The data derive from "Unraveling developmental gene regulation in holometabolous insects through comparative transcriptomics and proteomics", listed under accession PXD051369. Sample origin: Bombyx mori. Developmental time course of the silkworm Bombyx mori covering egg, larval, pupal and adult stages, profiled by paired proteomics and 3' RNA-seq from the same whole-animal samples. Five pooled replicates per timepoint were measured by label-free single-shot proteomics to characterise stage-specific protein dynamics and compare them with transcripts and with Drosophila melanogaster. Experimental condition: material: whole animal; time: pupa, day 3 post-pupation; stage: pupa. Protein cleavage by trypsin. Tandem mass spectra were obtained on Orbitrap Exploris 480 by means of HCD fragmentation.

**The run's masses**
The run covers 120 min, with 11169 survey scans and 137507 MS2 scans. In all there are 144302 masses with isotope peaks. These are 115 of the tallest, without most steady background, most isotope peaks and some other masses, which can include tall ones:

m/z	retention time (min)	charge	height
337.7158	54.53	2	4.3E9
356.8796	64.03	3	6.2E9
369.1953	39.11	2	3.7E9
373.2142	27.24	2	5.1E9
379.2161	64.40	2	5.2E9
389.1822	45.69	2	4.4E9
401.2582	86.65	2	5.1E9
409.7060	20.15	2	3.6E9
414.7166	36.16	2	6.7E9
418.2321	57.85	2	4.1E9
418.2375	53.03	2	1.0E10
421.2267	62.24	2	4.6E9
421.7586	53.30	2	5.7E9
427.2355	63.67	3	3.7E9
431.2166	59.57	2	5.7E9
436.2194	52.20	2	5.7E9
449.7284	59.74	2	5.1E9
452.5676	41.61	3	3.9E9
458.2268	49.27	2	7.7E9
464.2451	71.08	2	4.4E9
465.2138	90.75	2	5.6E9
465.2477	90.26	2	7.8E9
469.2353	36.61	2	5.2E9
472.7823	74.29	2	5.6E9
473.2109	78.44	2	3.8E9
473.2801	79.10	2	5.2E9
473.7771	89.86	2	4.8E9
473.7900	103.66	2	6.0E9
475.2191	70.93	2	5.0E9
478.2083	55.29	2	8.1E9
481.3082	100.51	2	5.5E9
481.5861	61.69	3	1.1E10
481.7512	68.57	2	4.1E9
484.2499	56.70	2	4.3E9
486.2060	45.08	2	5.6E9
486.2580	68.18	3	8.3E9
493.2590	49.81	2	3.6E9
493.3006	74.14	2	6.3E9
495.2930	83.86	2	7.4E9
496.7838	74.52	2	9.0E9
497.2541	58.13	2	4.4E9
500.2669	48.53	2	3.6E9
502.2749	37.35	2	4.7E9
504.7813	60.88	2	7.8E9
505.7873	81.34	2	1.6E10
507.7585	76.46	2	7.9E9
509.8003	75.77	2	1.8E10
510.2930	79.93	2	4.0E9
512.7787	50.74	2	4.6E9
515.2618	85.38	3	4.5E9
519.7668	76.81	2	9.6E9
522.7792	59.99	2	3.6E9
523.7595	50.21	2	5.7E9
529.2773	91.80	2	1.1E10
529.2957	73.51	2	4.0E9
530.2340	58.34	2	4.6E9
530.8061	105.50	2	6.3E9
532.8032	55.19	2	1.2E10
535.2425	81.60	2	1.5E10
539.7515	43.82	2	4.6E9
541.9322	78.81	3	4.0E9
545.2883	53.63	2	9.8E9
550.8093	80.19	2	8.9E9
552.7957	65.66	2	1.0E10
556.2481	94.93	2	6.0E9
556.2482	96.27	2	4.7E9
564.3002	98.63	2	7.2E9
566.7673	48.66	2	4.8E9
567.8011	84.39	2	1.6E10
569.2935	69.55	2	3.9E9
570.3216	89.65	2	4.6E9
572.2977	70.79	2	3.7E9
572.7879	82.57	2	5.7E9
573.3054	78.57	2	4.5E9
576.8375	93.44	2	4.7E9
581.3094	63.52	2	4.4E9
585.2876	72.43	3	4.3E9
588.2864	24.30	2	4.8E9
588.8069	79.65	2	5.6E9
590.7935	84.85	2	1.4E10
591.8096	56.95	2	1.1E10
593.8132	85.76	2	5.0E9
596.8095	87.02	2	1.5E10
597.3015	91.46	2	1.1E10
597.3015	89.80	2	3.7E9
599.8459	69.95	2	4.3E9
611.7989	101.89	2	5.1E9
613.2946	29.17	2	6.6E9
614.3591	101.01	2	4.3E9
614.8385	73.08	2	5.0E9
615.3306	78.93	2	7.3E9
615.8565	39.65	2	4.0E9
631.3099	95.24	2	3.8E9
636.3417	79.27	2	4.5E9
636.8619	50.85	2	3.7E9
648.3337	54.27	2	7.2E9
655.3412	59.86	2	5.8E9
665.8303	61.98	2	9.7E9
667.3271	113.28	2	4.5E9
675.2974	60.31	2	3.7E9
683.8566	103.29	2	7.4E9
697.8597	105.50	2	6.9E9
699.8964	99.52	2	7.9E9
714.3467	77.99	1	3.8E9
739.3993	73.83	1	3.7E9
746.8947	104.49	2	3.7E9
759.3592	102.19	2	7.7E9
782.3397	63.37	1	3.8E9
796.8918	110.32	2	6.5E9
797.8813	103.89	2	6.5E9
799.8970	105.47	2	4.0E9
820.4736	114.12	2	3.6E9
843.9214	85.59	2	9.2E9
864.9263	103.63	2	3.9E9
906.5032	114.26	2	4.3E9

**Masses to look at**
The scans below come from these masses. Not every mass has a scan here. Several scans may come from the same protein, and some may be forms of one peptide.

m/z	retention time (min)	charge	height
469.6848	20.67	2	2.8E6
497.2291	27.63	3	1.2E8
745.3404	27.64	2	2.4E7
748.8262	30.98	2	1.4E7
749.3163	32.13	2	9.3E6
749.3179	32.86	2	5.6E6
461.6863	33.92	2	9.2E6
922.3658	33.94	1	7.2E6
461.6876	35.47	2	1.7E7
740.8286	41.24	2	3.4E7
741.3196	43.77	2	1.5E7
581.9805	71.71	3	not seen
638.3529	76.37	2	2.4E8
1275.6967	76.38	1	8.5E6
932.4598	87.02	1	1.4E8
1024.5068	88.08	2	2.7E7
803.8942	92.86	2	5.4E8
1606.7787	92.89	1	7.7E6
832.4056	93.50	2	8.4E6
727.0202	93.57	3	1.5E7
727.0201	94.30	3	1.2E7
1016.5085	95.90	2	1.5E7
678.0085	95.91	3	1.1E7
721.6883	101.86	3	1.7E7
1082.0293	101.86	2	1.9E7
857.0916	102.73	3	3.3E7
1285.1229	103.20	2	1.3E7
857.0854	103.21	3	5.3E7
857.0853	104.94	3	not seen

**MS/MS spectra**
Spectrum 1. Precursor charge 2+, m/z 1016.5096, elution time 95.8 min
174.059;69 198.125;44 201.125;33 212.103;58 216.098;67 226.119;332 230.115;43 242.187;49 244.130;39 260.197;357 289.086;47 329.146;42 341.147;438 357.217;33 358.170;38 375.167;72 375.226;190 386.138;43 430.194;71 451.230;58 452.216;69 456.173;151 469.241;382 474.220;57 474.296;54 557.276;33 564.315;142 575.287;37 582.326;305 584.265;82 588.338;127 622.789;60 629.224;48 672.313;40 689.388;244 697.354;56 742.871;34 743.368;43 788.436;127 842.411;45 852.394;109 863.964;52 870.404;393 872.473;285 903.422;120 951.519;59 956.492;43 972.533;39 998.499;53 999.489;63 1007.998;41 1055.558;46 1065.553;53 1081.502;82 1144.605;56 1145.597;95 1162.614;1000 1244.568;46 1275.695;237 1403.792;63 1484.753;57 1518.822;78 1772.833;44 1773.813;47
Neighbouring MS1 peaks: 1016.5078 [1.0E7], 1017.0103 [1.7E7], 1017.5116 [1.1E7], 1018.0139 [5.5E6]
Leading candidate: [Acetyl]-MDPQDKLPNYVTNVDLK [0.99]
Protein: Paralytic peptide binding protein 2 (PPBP2, B5BSX5)
Annotated peaks:
ion	m/z
b1	174.059
int PQ-CO	198.125
int VT	201.125
int PN	212.103
int TN	216.098
int PQ	226.119
y2-H2O	242.187
int DK	244.130
y2	260.197
b2	289.086
int NVD	329.146
int DPQ	341.147
y3-H2O	357.217
int PNY	375.167
y3	375.226
b3	386.138
int TNVD	430.194
int DPQD	456.173
int PQDK	469.241
y4	474.296
int PNYVT	575.287
int PQDKL	582.326
y5	588.338
b10++	622.789
b5	629.224
b11++	672.313
y6	689.388
a7	842.411
b7-H2O	852.394
y15-NH3++	863.964
b7	870.404
y15++	872.473
y8	951.519
p-NH3++	1007.998
y9	1065.553
b9	1081.502
y10-H2O	1144.605
y10-NH3	1145.597
y10	1162.614
b10	1244.568
y11	1275.695
y12	1403.792
y13	1518.822
b15	1772.833

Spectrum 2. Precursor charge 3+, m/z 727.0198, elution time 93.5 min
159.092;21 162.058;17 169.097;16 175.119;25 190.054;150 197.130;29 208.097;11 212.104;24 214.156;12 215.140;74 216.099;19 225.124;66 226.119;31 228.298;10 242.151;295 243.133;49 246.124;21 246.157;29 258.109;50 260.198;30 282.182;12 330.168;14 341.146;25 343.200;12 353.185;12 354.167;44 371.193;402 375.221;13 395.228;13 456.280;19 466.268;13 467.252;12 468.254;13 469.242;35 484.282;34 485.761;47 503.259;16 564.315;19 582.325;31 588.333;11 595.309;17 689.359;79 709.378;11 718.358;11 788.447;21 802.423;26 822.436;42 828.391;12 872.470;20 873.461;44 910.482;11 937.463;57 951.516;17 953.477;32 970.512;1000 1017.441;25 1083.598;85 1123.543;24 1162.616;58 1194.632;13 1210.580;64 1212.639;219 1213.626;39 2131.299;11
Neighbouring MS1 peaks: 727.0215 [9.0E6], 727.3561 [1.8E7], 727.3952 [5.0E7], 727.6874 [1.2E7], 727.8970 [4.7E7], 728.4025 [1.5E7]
Relative to scan 1, this peptide measures about 147.03 Da heavier. Shared peaks include that scan's y2, y3, y5, y8, y10 and y15++. Moved by the same mass: that scan's b7 to 1017.441 (b8 here).
Leading candidate: [Acetyl]-M[Oxidation]MDPQDKLPNYVTNVDLK [0.75] or [Acetyl]-MM[Oxidation]DPQDKLPNYVTNVDLK [0.10]
The fragments leave the site open.
Protein: Paralytic peptide binding protein 2 (PPBP2, B5BSX5)
Annotated peaks (best match):
ion	m/z
a1	162.058
b1	190.054
y2	260.198
y3	375.221
y4-H2O	456.280
y8-H2O++	467.252
y5	588.333
y7	788.447
y15++	872.470
y8	951.516
b8	1017.441
y10	1162.616
Likely co-fragmented peptide: LQEIPAIWQEAR, charge 2, m/z 727.40; its peaks: y1 175.119, b2 242.151, y2 246.157, b3 371.193, y4 503.259, y6 802.423, y7 873.461, y8 970.512, y9 1083.598, y10 1212.639

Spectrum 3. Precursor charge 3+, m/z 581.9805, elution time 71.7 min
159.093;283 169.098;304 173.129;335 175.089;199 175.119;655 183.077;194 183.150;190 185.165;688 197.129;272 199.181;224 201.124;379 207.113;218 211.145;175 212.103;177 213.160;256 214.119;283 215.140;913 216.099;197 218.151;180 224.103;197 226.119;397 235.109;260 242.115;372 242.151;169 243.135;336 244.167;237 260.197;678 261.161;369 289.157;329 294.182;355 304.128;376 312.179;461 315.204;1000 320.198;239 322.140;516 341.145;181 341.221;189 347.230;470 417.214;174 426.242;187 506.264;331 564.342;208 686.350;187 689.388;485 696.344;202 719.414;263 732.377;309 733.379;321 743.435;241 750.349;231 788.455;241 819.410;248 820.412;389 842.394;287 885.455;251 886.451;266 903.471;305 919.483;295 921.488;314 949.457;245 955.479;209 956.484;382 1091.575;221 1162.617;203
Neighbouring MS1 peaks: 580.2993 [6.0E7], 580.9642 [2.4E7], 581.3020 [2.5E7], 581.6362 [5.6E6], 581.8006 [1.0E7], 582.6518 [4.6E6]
Relative to scan 1, the neutral mass is about 288.08 Da lighter. The peaks in common include scan 1's y2, y6 and y10. Shifted by that mass: that scan's b5 to 341.145 (b3 here), b10 to 956.484 (b8 here).
Leading candidate: PQDKLPNYVTNVDLK [0.80]
Protein: Paralytic peptide binding protein 2 (PPBP2, B5BSX5), if the peptide is right
Annotated peaks:
ion	m/z
b2	226.119
y2	260.197
b3	341.145
y6	689.388
y7	788.455
b8	956.484
y10	1162.617

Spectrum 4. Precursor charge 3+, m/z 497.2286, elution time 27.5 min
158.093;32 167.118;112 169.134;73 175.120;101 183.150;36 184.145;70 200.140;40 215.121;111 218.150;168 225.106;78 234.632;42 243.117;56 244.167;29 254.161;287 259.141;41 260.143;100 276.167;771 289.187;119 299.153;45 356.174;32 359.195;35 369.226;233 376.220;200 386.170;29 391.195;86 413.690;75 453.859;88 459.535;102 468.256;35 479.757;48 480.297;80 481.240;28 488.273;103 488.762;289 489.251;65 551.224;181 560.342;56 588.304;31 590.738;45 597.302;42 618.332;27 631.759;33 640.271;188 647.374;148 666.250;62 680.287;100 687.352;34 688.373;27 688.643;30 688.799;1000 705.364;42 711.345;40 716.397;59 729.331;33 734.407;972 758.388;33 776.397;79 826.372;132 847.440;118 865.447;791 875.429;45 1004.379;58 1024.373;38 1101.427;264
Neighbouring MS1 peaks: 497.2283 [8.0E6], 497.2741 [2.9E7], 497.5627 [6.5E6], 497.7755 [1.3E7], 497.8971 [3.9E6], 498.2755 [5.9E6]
Leading candidate: IPVRDENDC[Carbamidomethyl]DTR [0.99]
Protein: Paralytic peptide binding protein 2 (PPBP2, B5BSX5)
Annotated peaks:
ion	m/z
y1-NH3	158.093
y1	175.120
a2	183.150
y2-NH3	259.141
y2	276.167
y3	391.195
y11+++	459.535
int PVRD	468.256
y4	551.224
y9++	590.738
int PVRDE	597.302
y10-NH3++	631.759
y10++	640.271
y5	666.250
y11-NH3++	680.287
y11++	688.799
int PVRDEN	711.345
y8	1024.373
Likely co-fragmented peptide: KMSSALSAAK, charge 2, m/z 497.27; its peaks: y2 218.150, b2 260.143, y3 289.187, y4 376.220, y6 560.342, b6 618.332, y7 647.374, b7 705.364, y8 734.407, b8 776.397, b9 847.440, y9 865.447

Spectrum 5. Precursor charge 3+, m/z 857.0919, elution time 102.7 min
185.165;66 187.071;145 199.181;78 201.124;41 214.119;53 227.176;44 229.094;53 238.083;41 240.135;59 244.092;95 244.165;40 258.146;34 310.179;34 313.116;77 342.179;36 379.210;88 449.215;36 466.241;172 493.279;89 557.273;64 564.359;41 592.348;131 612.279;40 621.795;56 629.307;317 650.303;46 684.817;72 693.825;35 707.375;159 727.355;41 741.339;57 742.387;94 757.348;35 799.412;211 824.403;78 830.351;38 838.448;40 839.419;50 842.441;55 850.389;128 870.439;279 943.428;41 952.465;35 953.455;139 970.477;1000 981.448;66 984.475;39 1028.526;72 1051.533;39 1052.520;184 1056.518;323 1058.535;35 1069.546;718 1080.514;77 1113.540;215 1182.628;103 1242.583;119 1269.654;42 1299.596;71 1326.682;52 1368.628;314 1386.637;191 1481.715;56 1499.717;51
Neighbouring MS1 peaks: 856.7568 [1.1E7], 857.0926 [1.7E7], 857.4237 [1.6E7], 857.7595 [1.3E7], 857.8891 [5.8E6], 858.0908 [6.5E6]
Leading candidate: LIEHVDYWGEGSIVNGGLYSGFR isolated at M+1 [0.99]
Protein: Paralytic peptide binding protein 2 (PPBP2, B5BSX5)
Annotated peaks:
ion	m/z
int GE	187.071
a2	199.181
int SI	201.124
int VN	214.119
b2	227.176
int NGG	229.094
int GSI-H2O	240.135
int GEG	244.092
int GSI	258.146
int NGGL	342.179
y3	379.210
y4-NH3	449.215
y4	466.241
b4	493.279
b9++	557.273
b5	592.348
y5-NH3	612.279
b10++	621.795
y5	629.307
b11++	650.303
b12-H2O++	684.817
b12++	693.825
b6	707.375
y6	742.387
y7	799.412
a7	842.441
b7	870.439
y9-H2O	952.465
y9-NH3	953.455
y9	970.477
a8	1028.526
y10-H2O	1051.533
y10-NH3	1052.520
b8	1056.518
y10	1069.546
b9	1113.540
y11	1182.628
b10	1242.583
y12	1269.654
b11	1299.596
y13	1326.682
b12-H2O	1368.628
b12	1386.637
b13-H2O	1481.715
b13	1499.717

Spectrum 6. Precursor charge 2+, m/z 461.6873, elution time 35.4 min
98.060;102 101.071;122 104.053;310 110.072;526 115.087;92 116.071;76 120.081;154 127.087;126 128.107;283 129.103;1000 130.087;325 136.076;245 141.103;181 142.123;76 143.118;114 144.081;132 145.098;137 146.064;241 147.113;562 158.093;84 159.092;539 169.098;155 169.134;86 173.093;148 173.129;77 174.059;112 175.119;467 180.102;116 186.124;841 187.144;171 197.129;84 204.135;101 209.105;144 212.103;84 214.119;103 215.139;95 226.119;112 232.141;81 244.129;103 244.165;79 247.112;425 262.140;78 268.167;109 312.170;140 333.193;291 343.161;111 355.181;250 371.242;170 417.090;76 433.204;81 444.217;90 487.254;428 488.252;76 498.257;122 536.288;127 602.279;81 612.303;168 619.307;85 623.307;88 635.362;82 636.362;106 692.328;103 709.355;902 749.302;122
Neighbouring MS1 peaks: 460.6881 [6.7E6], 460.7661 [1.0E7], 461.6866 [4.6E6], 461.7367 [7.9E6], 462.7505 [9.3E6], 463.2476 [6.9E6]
Leading candidate: [Acetyl]-MM[Oxidation]DPQDK [0.95] or [Acetyl]-M[Oxidation]MDPQDK [0.05]
The fragments leave the site open.
Protein: Paralytic peptide binding protein 2 (PPBP2, B5BSX5)
Annotated peaks (best match):
ion	m/z
Q immonium	101.071
M immonium	104.053
y1-H2O	129.103
y1-NH3	130.087
a1	146.064
y1	147.113
b1	174.059
y4++	244.129
y2	262.140
y4	487.254
y5	602.279

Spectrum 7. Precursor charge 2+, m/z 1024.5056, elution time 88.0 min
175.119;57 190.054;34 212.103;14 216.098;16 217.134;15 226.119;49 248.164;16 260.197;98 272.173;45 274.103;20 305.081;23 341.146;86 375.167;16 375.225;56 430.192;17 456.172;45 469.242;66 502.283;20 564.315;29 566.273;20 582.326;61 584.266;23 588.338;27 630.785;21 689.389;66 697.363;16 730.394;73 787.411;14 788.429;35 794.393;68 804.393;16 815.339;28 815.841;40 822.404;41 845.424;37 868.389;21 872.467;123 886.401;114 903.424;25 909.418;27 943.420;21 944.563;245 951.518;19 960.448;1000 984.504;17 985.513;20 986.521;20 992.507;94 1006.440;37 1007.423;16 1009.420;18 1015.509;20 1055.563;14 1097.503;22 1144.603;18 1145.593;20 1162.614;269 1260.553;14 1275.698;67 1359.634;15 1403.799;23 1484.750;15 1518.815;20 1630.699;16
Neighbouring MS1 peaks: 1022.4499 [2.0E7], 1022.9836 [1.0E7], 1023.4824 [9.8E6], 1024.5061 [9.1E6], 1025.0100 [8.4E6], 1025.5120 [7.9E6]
Relative to scan 1, the neutral mass is about 15.99 Da heavier. Recurring here: scan 1's y5, y6, y8, y10, y11, y12, y13 and y15++. Moved by the same mass: scan 1's b1 to 190.054, b2 to 305.081, b7 to 886.401, b9 to 1097.503, b10 to 1260.553.
Leading candidate: [Acetyl]-M[Oxidation]DPQDKLPNYVTNVDLK [0.99]
Protein: Paralytic peptide binding protein 2 (PPBP2, B5BSX5)
Annotated peaks:
ion	m/z
b1	190.054
y2	260.197
b2	305.081
int DPQ	341.146
int PNY	375.167
y3	375.225
int TNVD	430.192
int DPQD	456.172
int PQDK	469.242
int PQDKL	582.326
y5	588.338
b10++	630.785
y6	689.389
b7-CH4SO	822.404
b7-H2O	868.389
y15++	872.467
b7	886.401
y8	951.518
p-CH4SO++	992.507
p-H2O++	1015.509
b9	1097.503
y10-H2O	1144.603
y10-NH3	1145.593
y10	1162.614
b10	1260.553
y11	1275.698
b11	1359.634
y12	1403.799
y13	1518.815

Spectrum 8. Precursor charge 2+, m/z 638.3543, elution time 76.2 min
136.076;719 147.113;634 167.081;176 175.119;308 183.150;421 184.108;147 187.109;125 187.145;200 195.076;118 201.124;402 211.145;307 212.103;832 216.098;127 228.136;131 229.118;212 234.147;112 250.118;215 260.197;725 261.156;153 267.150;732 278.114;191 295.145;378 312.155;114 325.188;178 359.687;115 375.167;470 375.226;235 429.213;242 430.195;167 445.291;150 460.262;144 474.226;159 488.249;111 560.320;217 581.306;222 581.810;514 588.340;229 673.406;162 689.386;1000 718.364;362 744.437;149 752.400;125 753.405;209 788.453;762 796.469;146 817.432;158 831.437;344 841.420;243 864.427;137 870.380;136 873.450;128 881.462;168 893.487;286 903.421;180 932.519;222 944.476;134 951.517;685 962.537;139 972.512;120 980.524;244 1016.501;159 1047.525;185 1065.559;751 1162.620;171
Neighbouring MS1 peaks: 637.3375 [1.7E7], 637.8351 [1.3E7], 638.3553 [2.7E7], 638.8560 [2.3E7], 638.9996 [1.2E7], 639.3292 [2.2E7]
Compared with scan 1, this peptide measures about 756.31 Da lighter. Shared peaks include scan 1's y2, y3, y5, y6, y8, y9 and y10. Moved by the same mass: scan 1's b9 to 325.188 (b3 here), b10 to 488.249 (b4 here), b15 to 1016.501 (b9 here).
Leading candidate: LPNYVTNVDLK [0.99]
Protein: Paralytic peptide binding protein 2 (PPBP2, B5BSX5)
Annotated peaks:
ion	m/z
Y immonium	136.076
y1	147.113
a2	183.150
int PN-CO	184.108
int VT	201.124
b2	211.145
int PN	212.103
int TN	216.098
int DL	229.118
int NY-CO	250.118
y2	260.197
int NY	278.114
b3	325.188
int PNY	375.167
y3	375.226
int TNVD	430.195
b4	488.249
y10++	581.810
y5	588.340
y6	689.386
y7	788.453
y8	951.517
b9	1016.501
y9	1065.559
y10	1162.620
Likely co-fragmented peptide: VPEATQDELTSALDAAKR, charge 3, m/z 638.99; its peaks: y1 175.119, y4 445.291, y5 560.320, y7 744.437, y9 932.519

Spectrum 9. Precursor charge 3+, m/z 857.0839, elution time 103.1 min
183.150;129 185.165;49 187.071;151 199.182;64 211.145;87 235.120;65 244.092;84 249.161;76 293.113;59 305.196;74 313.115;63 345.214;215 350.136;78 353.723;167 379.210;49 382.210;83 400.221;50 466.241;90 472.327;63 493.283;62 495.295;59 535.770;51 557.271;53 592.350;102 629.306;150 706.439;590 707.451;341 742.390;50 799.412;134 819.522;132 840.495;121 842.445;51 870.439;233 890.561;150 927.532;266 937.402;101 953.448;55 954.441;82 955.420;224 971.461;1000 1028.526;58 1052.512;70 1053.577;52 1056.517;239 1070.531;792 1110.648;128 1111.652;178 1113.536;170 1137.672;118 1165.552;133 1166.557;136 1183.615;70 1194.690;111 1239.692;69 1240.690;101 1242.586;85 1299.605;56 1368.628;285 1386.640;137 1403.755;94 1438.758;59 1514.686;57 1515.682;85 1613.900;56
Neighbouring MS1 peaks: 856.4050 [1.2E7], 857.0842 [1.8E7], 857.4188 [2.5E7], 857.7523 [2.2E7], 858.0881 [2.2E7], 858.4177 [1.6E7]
Leading candidate: LIEHVDYWGEGSIVN[Deamidated]GGLYSGFR [0.90]
Protein: Paralytic peptide binding protein 2 (PPBP2, B5BSX5)
Annotated peaks:
ion	m/z
int GE	187.071
a2	199.182
int GEG	244.092
y3	379.210
y4	466.241
b4	493.283
y10++	535.770
b9++	557.271
b5	592.350
y5	629.306
y6	742.390
y7	799.412
a7	842.445
b7	870.439
y9-H2O	953.448
y9-NH3	954.441
y9	971.461
a8	1028.526
b19++	1052.512
b8	1056.517
y10	1070.531
b9	1113.536
y11	1183.615
b10	1242.586
b11	1299.605
b12-H2O	1368.628
b12	1386.640

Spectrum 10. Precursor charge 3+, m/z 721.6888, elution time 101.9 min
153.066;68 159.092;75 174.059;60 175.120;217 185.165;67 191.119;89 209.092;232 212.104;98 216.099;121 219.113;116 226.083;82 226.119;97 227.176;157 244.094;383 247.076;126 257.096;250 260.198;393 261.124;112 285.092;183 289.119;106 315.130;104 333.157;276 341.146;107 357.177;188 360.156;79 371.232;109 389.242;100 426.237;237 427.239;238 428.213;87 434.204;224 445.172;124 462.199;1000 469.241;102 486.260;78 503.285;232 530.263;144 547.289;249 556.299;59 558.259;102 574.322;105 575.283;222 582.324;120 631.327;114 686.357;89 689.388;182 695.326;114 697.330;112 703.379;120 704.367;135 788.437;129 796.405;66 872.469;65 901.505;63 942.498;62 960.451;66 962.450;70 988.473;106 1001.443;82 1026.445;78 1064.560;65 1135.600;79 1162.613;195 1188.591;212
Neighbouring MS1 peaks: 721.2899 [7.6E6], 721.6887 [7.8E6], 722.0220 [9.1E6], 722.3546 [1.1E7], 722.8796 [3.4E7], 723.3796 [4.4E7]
Relative to scan 1, the neutral mass is about 131.04 Da heavier. Shared peaks include scan 1's b1, y2, y6, y10 and y15++. Moved by the same mass: that scan's b7 to 1001.443 (b8 here).
Leading candidate: [Acetyl]-MMDPQDKLPNYVTNVDLK [0.90]
Protein: Paralytic peptide binding protein 2 (PPBP2, B5BSX5)
Annotated peaks:
ion	m/z
b1	174.059
y2	260.198
y6	689.388
y15++	872.469
b8	1001.443
y10	1162.613

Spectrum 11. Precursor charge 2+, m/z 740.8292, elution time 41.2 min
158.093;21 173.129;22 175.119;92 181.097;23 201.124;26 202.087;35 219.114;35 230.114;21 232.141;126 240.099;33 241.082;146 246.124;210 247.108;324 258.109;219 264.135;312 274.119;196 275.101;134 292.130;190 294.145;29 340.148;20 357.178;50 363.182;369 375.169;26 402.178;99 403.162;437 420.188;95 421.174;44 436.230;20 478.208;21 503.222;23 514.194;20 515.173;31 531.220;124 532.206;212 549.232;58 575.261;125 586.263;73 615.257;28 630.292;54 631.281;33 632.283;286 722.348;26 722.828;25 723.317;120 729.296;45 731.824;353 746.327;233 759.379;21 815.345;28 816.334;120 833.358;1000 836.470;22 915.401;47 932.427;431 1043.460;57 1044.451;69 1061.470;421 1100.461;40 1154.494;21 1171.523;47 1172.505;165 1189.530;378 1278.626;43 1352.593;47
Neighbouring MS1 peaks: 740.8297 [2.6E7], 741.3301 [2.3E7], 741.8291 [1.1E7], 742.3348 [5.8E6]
Leading candidate: QYQEVSNGPDMGR [0.99]
Protein: Paralytic peptide binding protein 2 (PPBP2, B5BSX5)
Annotated peaks:
ion	m/z
y1-NH3	158.093
y1	175.119
int QE-CO	230.114
y2	232.141
int QE-H2O	240.099
int QE	258.109
a2	264.135
b2-H2O	274.119
b2-NH3	275.101
b2	292.130
int QEV	357.178
y3	363.182
b3-H2O	402.178
b3-NH3	403.162
b3	420.188
int YQE	421.174
y4	478.208
b4-H2O	531.220
b4-NH3	532.206
b4	549.232
y5	575.261
y11-H2O++	586.263
y6-NH3	615.257
b5-H2O	630.292
y6	632.283
y7-NH3	729.296
p-H2O++	731.824
y7	746.327
y8-H2O	815.345
y8-NH3	816.334
y8	833.358
y9-NH3	915.401
y9	932.427
y10-H2O	1043.460
y10-NH3	1044.451
y10	1061.470
b10-H2O	1100.461
y11-H2O	1171.523
y11-NH3	1172.505
y11	1189.530
y12	1352.593

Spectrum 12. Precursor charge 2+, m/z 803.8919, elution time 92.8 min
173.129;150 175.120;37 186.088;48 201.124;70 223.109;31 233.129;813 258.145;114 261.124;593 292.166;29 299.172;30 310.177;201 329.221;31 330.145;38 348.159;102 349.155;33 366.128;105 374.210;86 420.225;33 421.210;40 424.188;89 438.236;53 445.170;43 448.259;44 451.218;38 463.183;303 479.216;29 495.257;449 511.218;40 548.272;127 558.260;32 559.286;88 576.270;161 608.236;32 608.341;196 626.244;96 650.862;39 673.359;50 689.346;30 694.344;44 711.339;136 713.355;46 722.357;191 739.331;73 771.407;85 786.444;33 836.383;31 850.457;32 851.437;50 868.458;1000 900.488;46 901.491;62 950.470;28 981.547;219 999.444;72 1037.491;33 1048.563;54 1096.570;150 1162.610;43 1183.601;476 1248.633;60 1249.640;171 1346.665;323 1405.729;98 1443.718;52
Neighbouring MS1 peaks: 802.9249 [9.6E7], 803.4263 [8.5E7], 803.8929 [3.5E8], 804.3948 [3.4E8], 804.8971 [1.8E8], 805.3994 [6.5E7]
Leading candidate: YPYSDLPYIGQYK [0.99]
Protein: Paralytic peptide binding protein 2 (PPBP2, B5BSX5)
Annotated peaks:
ion	m/z
int GQ	186.088
a2	233.129
b2	261.124
y2-H2O	292.166
int IGQ	299.172
y2	310.177
int YSD	366.128
int LPY	374.210
y3-H2O	420.225
y3-NH3	421.210
b3	424.188
y3	438.236
int PYSD	463.183
int YSDL	479.216
y4	495.257
b4	511.218
int PYIGQ	559.286
int PYSDL	576.270
b5-H2O	608.236
y5	608.341
b5	626.244
a6	711.339
y12-H2O++	713.355
y12++	722.357
b6	739.331
y6	771.407
b7	836.383
y7-NH3	851.437
y7	868.458
y8	981.547
b8	999.444
y9	1096.570
y10	1183.601
y11	1346.665
y12	1443.718

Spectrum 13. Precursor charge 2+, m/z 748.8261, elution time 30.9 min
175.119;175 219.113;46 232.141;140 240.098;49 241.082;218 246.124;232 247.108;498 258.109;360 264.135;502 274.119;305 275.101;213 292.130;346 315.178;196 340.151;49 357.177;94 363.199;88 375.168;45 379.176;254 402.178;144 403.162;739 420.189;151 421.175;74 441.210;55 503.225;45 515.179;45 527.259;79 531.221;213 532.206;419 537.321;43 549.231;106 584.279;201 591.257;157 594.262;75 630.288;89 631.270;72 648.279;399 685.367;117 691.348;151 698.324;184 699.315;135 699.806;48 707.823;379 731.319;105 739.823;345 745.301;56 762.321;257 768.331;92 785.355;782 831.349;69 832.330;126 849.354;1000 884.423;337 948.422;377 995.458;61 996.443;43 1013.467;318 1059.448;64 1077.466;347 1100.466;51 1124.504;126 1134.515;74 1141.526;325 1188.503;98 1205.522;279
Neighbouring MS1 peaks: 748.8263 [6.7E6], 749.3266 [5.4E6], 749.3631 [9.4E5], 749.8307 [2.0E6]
Relative to scan 11, the neutral mass is about 15.99 Da heavier. Shared peaks include scan 11's b2, b3, b4, y1 and y2. Moved by the same mass: that scan's y3 to 379.176, y5 to 591.257, y6 to 648.279, y7 to 762.321, y8 to 849.354.
Leading candidate: QYQEVSNGPDM[Oxidation]GR [0.99]
Protein: Paralytic peptide binding protein 2 (PPBP2, B5BSX5)
Annotated peaks:
ion	m/z
y1	175.119
y2	232.141
int QE-H2O	240.098
int QE	258.109
a2	264.135
b2-H2O	274.119
b2-NH3	275.101
b2	292.130
y3-CH4SO	315.178
int QEV	357.177
y3	379.176
b3-H2O	402.178
b3-NH3	403.162
b3	420.189
int YQE	421.175
y5-CH4SO	527.259
b4-H2O	531.221
b4-NH3	532.206
b4	549.231
y6-CH4SO	584.279
y5	591.257
y11-H2O++	594.262
b5-H2O	630.288
b5-NH3	631.270
y6	648.279
y7-CH4SO	698.324
p-H2O++	739.823
y7-NH3	745.301
y7	762.321
y8-CH4SO	785.355
y8-NH3	832.330
y8	849.354
y9-CH4SO	884.423
y9	948.422
y10-CH4SO	1013.467
y10-H2O	1059.448
y10	1077.466
b10-H2O	1100.466
y11-CH4SO	1141.526
y11-NH3	1188.503
y11	1205.522

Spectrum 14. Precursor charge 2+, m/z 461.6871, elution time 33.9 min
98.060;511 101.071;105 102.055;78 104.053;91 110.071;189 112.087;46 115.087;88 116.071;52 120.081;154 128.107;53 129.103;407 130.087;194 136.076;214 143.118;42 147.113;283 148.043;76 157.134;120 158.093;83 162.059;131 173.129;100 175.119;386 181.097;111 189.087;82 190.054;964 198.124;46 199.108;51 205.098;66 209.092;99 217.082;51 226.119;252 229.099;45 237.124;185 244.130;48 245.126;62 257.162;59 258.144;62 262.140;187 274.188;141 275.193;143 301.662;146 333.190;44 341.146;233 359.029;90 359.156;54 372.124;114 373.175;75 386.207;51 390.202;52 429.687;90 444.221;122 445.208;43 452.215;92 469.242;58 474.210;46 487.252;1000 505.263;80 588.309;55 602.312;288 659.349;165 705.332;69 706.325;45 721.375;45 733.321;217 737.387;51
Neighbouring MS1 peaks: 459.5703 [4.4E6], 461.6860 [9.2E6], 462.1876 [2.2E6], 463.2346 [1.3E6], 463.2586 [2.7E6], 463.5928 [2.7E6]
The same precursor as scan 6, but 2 min earlier. A modification may sit on another residue here, which would move the fragments between the two sites. The peaks in common include scan 6's y1, y2, y4 and y4++.
Leading candidate: [Acetyl]-M[Oxidation]MDPQDK [0.98]
Protein: Paralytic peptide binding protein 2 (PPBP2, B5BSX5)
Annotated peaks:
ion	m/z
Q immonium	101.071
M immonium	104.053
y1-H2O	129.103
y1-NH3	130.087
y1	147.113
a1	162.059
b1	190.054
y4++	244.130
y2	262.140
int DPQ	341.146
b3-CH4SO	372.124
y3-NH3	373.175
y3	390.202
p-CH4SO++	429.687
y4-H2O	469.242
y4	487.252
y6	733.321

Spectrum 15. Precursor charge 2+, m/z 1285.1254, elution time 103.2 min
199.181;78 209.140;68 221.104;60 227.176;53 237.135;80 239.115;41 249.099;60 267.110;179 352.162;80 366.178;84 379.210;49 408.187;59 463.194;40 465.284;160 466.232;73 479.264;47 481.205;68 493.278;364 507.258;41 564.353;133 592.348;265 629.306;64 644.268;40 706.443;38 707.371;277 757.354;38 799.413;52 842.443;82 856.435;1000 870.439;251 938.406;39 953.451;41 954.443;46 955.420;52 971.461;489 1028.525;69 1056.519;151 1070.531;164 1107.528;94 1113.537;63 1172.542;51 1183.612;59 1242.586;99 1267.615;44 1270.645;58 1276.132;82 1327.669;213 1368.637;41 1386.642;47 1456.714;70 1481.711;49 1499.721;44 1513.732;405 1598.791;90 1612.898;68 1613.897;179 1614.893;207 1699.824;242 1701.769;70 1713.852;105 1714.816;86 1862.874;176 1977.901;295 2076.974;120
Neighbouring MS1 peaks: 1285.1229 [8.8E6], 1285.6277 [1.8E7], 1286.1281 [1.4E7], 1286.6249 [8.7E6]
Same neutral mass as scan 9, at another charge and at about the same time. Shared peaks include scan 9's b10, b12, y3, y5, y7, y9, y10 and y11.
Leading candidate: LIEHVDYWGEGSIVN[Deamidated]GGLYSGFR [0.99]
Protein: Paralytic peptide binding protein 2 (PPBP2, B5BSX5)
Annotated peaks:
ion	m/z
a2	199.181
int HV-CO	209.140
b2	227.176
int HV	237.135
int EH-CO	239.115
int EH-H2O	249.099
int EH	267.110
int HVD	352.162
int EHV	366.178
y3	379.210
a4	465.284
int IEHV	479.264
int EHVD	481.205
b4	493.278
a5	564.353
b5	592.348
y5	629.306
b6	707.371
y7	799.413
a7	842.443
y8	856.435
b7	870.439
y9-H2O	953.451
y9-NH3	954.443
y9	971.461
a8	1028.525
b8	1056.519
y10	1070.531
y20++	1107.528
b9	1113.537
y11	1183.612
b10	1242.586
y12	1270.645
y13	1327.669
b12-H2O	1368.637
b12	1386.642
y14	1456.714
b13-H2O	1481.711
b13	1499.721
y15	1513.732
b14	1598.791
y16	1699.824
y17	1862.874
y18	1977.901
y19	2076.974

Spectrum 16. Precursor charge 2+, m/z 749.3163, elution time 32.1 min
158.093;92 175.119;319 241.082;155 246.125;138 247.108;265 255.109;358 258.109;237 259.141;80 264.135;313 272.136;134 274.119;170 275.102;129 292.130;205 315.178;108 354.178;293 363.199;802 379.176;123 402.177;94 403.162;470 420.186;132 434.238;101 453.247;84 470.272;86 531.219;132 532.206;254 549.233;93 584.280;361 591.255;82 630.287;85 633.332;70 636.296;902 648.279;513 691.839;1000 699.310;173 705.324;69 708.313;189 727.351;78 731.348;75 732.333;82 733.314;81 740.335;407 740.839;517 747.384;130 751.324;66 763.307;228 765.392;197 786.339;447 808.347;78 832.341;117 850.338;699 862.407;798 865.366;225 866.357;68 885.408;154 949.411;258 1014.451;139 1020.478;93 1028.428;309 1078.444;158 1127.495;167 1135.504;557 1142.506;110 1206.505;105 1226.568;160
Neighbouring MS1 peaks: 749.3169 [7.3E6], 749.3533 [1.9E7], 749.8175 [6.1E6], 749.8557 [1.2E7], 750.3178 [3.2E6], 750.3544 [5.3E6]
Against scan 13, the neutral mass is about 0.98 Da heavier. The peaks in common include scan 13's b2, b3, b4, y1, y3, y5 and y6. Moved by the same mass: that scan's y7 to 763.307, y8 to 850.338, y9 to 949.411, y10 to 1078.444, y11 to 1206.505.
Leading candidate: QYQEVSN[Deamidated]GPDM[Oxidation]GR [0.99]
Protein: Paralytic peptide binding protein 2 (PPBP2, B5BSX5)
Annotated peaks:
ion	m/z
y1-NH3	158.093
y1	175.119
a2	264.135
b2-H2O	274.119
b2-NH3	275.102
b2	292.130
y3-CH4SO	315.178
y3	379.176
b3-H2O	402.177
b3-NH3	403.162
b3	420.186
b4-H2O	531.219
b4-NH3	532.206
b4	549.233
y6-CH4SO	584.280
y5	591.255
b5-H2O	630.287
y6	648.279
y7-CH4SO	699.310
y7	763.307
y8-CH4SO	786.339
b7-H2O	832.341
y8	850.338
y9-CH4SO	885.408
y9	949.411
y10-CH4SO	1014.451
y10	1078.444
y11-CH4SO	1142.506
y11	1206.505

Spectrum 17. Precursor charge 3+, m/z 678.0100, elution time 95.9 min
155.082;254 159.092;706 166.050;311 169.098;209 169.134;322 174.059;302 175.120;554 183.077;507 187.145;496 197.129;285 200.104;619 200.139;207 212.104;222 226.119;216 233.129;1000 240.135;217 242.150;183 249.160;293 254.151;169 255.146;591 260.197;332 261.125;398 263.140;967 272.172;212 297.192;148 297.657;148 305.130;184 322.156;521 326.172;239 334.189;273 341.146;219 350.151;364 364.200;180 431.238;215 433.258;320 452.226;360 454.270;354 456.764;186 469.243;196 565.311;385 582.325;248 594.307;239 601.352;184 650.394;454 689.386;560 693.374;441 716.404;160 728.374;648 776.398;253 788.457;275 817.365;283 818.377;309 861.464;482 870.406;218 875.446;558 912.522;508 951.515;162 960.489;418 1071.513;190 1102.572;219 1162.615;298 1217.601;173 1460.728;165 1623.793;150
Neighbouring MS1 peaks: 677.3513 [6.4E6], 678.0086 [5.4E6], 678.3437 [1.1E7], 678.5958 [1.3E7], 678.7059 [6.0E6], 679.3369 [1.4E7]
Same neutral mass as scan 1, at another charge and at about the same time. Shared peaks include that scan's b1, b7, y2, y6, y8 and y10.
Leading candidate: [Acetyl]-MDPQDKLPNYVTNVDLK [0.90]
Protein: Paralytic peptide binding protein 2 (PPBP2, B5BSX5)
Annotated peaks:
ion	m/z
b1	174.059
y2	260.197
y6	689.386
y7	788.457
b7	870.406
y8	951.515
y10	1162.615
Likely co-fragmented peptide: AQWYLQPAKYDKDNLFYIYNR, charge 4, m/z 678.09; its peaks: y1 175.120, b2 200.104, y3 452.226, y4 565.311, y5 728.374, y6 875.446, y8 1102.572, y9 1217.601, y11 1460.728, y12 1623.793

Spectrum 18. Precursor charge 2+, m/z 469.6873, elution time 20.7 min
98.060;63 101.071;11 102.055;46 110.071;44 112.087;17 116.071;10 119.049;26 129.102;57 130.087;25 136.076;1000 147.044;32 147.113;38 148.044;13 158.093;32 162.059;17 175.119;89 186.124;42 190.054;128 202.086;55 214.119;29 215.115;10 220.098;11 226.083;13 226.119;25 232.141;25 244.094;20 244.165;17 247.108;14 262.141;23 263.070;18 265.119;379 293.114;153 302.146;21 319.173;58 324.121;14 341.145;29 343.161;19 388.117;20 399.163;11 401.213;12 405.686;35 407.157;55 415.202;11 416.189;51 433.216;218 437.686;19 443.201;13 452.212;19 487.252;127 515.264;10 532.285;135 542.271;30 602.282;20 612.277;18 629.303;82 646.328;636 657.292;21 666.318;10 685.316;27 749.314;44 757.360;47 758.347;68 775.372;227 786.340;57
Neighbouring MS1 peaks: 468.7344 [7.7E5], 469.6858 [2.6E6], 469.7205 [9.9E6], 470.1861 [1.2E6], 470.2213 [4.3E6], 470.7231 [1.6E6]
Relative to scan 6, the neutral mass is about 16.00 Da heavier. Recurring here: scan 6's y1, y2, y4 and y5. Shifted by that mass: scan 6's b1 to 190.054.
Leading candidate: [Acetyl]-M[Oxidation]M[Oxidation]DPQDK [0.90]
Protein: Paralytic peptide binding protein 2 (PPBP2, B5BSX5)
Annotated peaks:
ion	m/z
Q immonium	101.071
y1-H2O	129.102
y1-NH3	130.087
y1	147.113
a1	162.059
b1	190.054
y2	262.141
b3-CH4SO	388.117
p-CH4SO++	437.686
y4	487.252
y5	602.282
y6-CH4SO	685.316
y6	749.314

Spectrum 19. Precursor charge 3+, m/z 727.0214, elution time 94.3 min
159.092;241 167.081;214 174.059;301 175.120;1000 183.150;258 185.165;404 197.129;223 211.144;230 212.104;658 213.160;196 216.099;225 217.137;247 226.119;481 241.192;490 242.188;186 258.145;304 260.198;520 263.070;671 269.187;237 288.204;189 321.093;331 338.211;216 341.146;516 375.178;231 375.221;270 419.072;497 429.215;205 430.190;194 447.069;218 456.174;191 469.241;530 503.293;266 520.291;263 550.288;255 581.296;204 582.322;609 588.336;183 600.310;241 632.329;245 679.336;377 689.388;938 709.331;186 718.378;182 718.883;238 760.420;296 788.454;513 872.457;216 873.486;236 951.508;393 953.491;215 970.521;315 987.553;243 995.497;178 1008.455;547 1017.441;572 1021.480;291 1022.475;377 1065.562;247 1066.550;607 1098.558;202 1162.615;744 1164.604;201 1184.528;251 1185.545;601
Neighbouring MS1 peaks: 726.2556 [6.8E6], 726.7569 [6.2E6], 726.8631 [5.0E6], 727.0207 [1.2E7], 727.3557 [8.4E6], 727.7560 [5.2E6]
Against scan 10, this peptide measures about 16.00 Da heavier. The peaks in common include scan 10's b1, y2, y6 and y10. Shifted by that mass: that scan's b8 to 1017.441.
Leading candidate: [Acetyl]-MM[Oxidation]DPQDKLPNYVTNVDLK [0.65] or [Acetyl]-M[Oxidation]MDPQDKLPNYVTNVDLK [0.35]
The fragments leave the site open.
Protein: Paralytic peptide binding protein 2 (PPBP2, B5BSX5)
Annotated peaks (best match):
ion	m/z
b1	174.059
y2-H2O	242.188
y2	260.198
b2	321.093
int DPQ	341.146
y3	375.221
int DPQD	456.174
int PQDK	469.241
int PQDKL	582.322
y5	588.336
y6	689.388
y7	788.454
b17-NH3++	1008.455
b8	1017.441
y9	1065.562
y10	1162.615

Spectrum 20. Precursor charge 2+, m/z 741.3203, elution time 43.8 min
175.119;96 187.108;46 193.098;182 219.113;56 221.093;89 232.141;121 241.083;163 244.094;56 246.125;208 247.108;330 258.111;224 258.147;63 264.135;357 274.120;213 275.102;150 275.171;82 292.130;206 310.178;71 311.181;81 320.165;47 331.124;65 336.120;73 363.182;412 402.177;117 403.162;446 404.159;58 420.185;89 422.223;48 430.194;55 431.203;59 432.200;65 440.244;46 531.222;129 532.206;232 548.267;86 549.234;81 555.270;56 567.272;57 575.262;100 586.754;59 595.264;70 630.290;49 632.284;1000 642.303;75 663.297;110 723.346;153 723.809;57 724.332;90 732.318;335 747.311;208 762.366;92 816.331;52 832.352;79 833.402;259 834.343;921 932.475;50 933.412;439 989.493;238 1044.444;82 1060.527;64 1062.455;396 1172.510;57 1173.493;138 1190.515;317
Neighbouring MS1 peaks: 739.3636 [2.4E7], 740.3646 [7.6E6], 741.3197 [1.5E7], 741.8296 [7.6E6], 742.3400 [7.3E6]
Against scan 11, this peptide measures about 0.98 Da heavier. Recurring here: scan 11's b2, b3, b4, y1, y2, y3, y5 and y6. Shifted by that mass: scan 11's y7 to 747.311, y8 to 834.343, y9 to 933.412, y10 to 1062.455, y11 to 1190.515.
Leading candidate: QYQEVSN[Deamidated]GPDMGR [0.99]
Protein: Paralytic peptide binding protein 2 (PPBP2, B5BSX5)
Annotated peaks:
ion	m/z
y1	175.119
int VS	187.108
y2	232.141
int QE	258.111
a2	264.135
b2-H2O	274.120
b2-NH3	275.102
b2	292.130
y3	363.182
b3-H2O	402.177
b3-NH3	403.162
b3	420.185
b4-H2O	531.222
b4-NH3	532.206
b4	549.234
y5	575.262
y11-H2O++	586.754
b5-H2O	630.290
y6	632.284
p-H2O++	732.318
y7	747.311
y8-H2O	816.331
b7-H2O	832.352
y8	834.343
y9	933.412
y10-H2O	1044.444
y10	1062.455
y11-H2O	1172.510
y11-NH3	1173.493
y11	1190.515

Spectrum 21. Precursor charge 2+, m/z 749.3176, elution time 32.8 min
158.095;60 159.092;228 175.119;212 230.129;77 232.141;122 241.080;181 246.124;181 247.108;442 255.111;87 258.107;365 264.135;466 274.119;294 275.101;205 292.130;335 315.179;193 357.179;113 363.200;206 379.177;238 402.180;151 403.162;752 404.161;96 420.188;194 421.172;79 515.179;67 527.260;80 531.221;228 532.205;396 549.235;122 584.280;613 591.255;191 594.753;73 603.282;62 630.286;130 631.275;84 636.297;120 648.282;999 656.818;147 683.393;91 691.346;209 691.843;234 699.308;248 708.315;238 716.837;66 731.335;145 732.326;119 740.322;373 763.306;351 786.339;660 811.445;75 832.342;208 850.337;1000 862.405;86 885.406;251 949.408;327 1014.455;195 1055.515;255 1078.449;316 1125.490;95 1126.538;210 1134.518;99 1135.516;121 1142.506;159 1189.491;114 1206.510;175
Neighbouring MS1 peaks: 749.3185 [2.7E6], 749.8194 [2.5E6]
Same precursor as scan 16. Shared peaks include scan 16's y3, y5, y6, y7, y8, y9, y10 and y11.
Leading candidate: QYQEVSN[Deamidated]GPDM[Oxidation]GR [0.99]
Protein: Paralytic peptide binding protein 2 (PPBP2, B5BSX5)
Annotated peaks:
ion	m/z
y1-NH3	158.095
y1	175.119
y2	232.141
int QE	258.107
a2	264.135
b2-H2O	274.119
b2-NH3	275.101
b2	292.130
y3-CH4SO	315.179
int QEV	357.179
y3	379.177
b3-H2O	402.180
b3-NH3	403.162
b3	420.188
int YQE	421.172
y5-CH4SO	527.260
b4-H2O	531.221
b4-NH3	532.205
b4	549.235
y6-CH4SO	584.280
y5	591.255
y11-H2O++	594.753
b5-H2O	630.286
b5-NH3	631.275
y6	648.282
y7-CH4SO	699.308
y7	763.306
y8-CH4SO	786.339
b7-H2O	832.342
y8	850.337
y9-CH4SO	885.406
y9	949.408
y10-CH4SO	1014.455
y10	1078.449
y11-CH4SO	1142.506
y11-NH3	1189.491
y11	1206.510

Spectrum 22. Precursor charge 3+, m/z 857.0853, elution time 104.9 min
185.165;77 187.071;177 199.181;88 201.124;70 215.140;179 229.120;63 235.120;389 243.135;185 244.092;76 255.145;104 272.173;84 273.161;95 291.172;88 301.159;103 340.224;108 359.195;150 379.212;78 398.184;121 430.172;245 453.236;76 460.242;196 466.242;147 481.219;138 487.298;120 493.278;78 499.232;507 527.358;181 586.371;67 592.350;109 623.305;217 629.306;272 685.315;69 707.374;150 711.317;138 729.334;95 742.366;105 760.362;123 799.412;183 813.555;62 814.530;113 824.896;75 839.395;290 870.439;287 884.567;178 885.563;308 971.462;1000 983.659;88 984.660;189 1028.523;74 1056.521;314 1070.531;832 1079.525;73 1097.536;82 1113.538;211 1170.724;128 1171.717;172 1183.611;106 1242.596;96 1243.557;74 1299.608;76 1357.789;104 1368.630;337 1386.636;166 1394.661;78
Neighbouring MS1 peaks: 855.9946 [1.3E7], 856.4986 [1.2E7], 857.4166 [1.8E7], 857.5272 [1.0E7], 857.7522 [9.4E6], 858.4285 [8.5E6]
Same neutral mass as scan 15, in a different charge state, but 2 min later. Recurring here: scan 15's b10, b12, y3, y5, y7, y9, y10 and y11.
Leading candidate: LIEHVDYWGEGSIVN[Deamidated]GGLYSGFR [0.95]
Protein: Paralytic peptide binding protein 2 (PPBP2, B5BSX5)
Annotated peaks:
ion	m/z
int GE	187.071
a2	199.181
int SI	201.124
int IE-CO	215.140
int IE	243.135
int GEG	244.092
y3	379.212
int WGEG	430.172
y4	466.242
b4	493.278
b5	592.350
y5	629.306
b6	707.374
y7	799.412
b7	870.439
y9	971.462
a8	1028.523
b8	1056.521
y10	1070.531
b9	1113.538
y11	1183.611
b10	1242.596
b11	1299.608
b12-H2O	1368.630
b12	1386.636

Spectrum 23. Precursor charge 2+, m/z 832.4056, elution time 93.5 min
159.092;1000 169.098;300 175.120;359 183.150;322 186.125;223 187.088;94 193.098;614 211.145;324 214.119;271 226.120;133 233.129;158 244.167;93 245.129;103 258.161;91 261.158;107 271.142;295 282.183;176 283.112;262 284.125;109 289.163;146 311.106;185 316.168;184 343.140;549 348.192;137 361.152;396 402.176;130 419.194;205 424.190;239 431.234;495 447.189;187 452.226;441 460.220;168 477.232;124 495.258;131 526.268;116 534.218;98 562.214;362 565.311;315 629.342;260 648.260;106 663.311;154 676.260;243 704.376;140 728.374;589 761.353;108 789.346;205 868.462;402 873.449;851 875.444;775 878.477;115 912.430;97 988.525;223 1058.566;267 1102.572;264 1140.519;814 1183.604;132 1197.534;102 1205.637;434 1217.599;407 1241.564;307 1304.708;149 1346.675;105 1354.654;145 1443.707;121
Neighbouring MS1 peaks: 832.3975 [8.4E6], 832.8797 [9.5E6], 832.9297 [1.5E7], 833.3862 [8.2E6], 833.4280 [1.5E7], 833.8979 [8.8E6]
Leading candidate: [Carbamidomethyl]-YPYSDLPYIGQYK [0.40]
Protein: Paralytic peptide binding protein 2 (PPBP2, B5BSX5), if the peptide is right
Annotated peaks:
ion	m/z
a1	193.098
y4	495.258
y7	868.462
y10	1183.604
y11	1346.675
b11	1354.654
y12	1443.707

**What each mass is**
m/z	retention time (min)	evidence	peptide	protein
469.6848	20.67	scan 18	[Acetyl]-M[Oxidation]M[Oxidation]DPQDK	PPBP2
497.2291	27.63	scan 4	IPVRDENDC[Carbamidomethyl]DTR	PPBP2
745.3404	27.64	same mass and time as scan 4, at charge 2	IPVRDENDC[Carbamidomethyl]DTR	PPBP2
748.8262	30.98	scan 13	QYQEVSNGPDM[Oxidation]GR	PPBP2
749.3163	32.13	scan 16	QYQEVSN[Deamidated]GPDM[Oxidation]GR	PPBP2
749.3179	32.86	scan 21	QYQEVSN[Deamidated]GPDM[Oxidation]GR	PPBP2
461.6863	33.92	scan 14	[Acetyl]-M[Oxidation]MDPQDK	PPBP2
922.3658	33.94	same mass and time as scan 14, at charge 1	[Acetyl]-M[Oxidation]MDPQDK	PPBP2
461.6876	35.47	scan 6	[Acetyl]-MM[Oxidation]DPQDK (site uncertain)	PPBP2
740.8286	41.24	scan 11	QYQEVSNGPDMGR	PPBP2
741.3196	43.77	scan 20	QYQEVSN[Deamidated]GPDMGR	PPBP2
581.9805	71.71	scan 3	PQDKLPNYVTNVDLK (uncertain)	PPBP2, if the peptide is right
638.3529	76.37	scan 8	LPNYVTNVDLK	PPBP2
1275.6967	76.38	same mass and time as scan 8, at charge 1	LPNYVTNVDLK	PPBP2
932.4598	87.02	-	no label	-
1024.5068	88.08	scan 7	[Acetyl]-M[Oxidation]DPQDKLPNYVTNVDLK	PPBP2
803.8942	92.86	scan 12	YPYSDLPYIGQYK	PPBP2
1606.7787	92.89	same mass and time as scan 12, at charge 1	YPYSDLPYIGQYK	PPBP2
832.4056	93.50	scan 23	[Carbamidomethyl]-YPYSDLPYIGQYK (only a guess)	PPBP2, if the peptide is right
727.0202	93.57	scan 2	[Acetyl]-M[Oxidation]MDPQDKLPNYVTNVDLK (site uncertain)	PPBP2
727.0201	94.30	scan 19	[Acetyl]-MM[Oxidation]DPQDKLPNYVTNVDLK (site uncertain)	PPBP2
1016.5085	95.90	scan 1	[Acetyl]-MDPQDKLPNYVTNVDLK	PPBP2
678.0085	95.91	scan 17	[Acetyl]-MDPQDKLPNYVTNVDLK	PPBP2
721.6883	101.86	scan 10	[Acetyl]-MMDPQDKLPNYVTNVDLK	PPBP2
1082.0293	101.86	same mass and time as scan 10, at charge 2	[Acetyl]-MMDPQDKLPNYVTNVDLK	PPBP2
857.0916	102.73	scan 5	LIEHVDYWGEGSIVNGGLYSGFR isolated at M+1	PPBP2
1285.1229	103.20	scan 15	LIEHVDYWGEGSIVN[Deamidated]GGLYSGFR	PPBP2
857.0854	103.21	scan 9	LIEHVDYWGEGSIVN[Deamidated]GGLYSGFR	PPBP2
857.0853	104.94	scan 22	LIEHVDYWGEGSIVN[Deamidated]GGLYSGFR	PPBP2

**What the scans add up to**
- Scans 1, 2, 4, 5, 6, 7, 8, 9, 10, 11, 12, 13, 14, 15, 16, 17, 18, 19, 20, 21 and 22: 8 peptides of Paralytic peptide binding protein 2 (PPBP2, B5BSX5). These scans cover residues 1-31, 41-63, 71-83 and 89-100 of its 421 residues. Scans 3 and 23 may belong here too.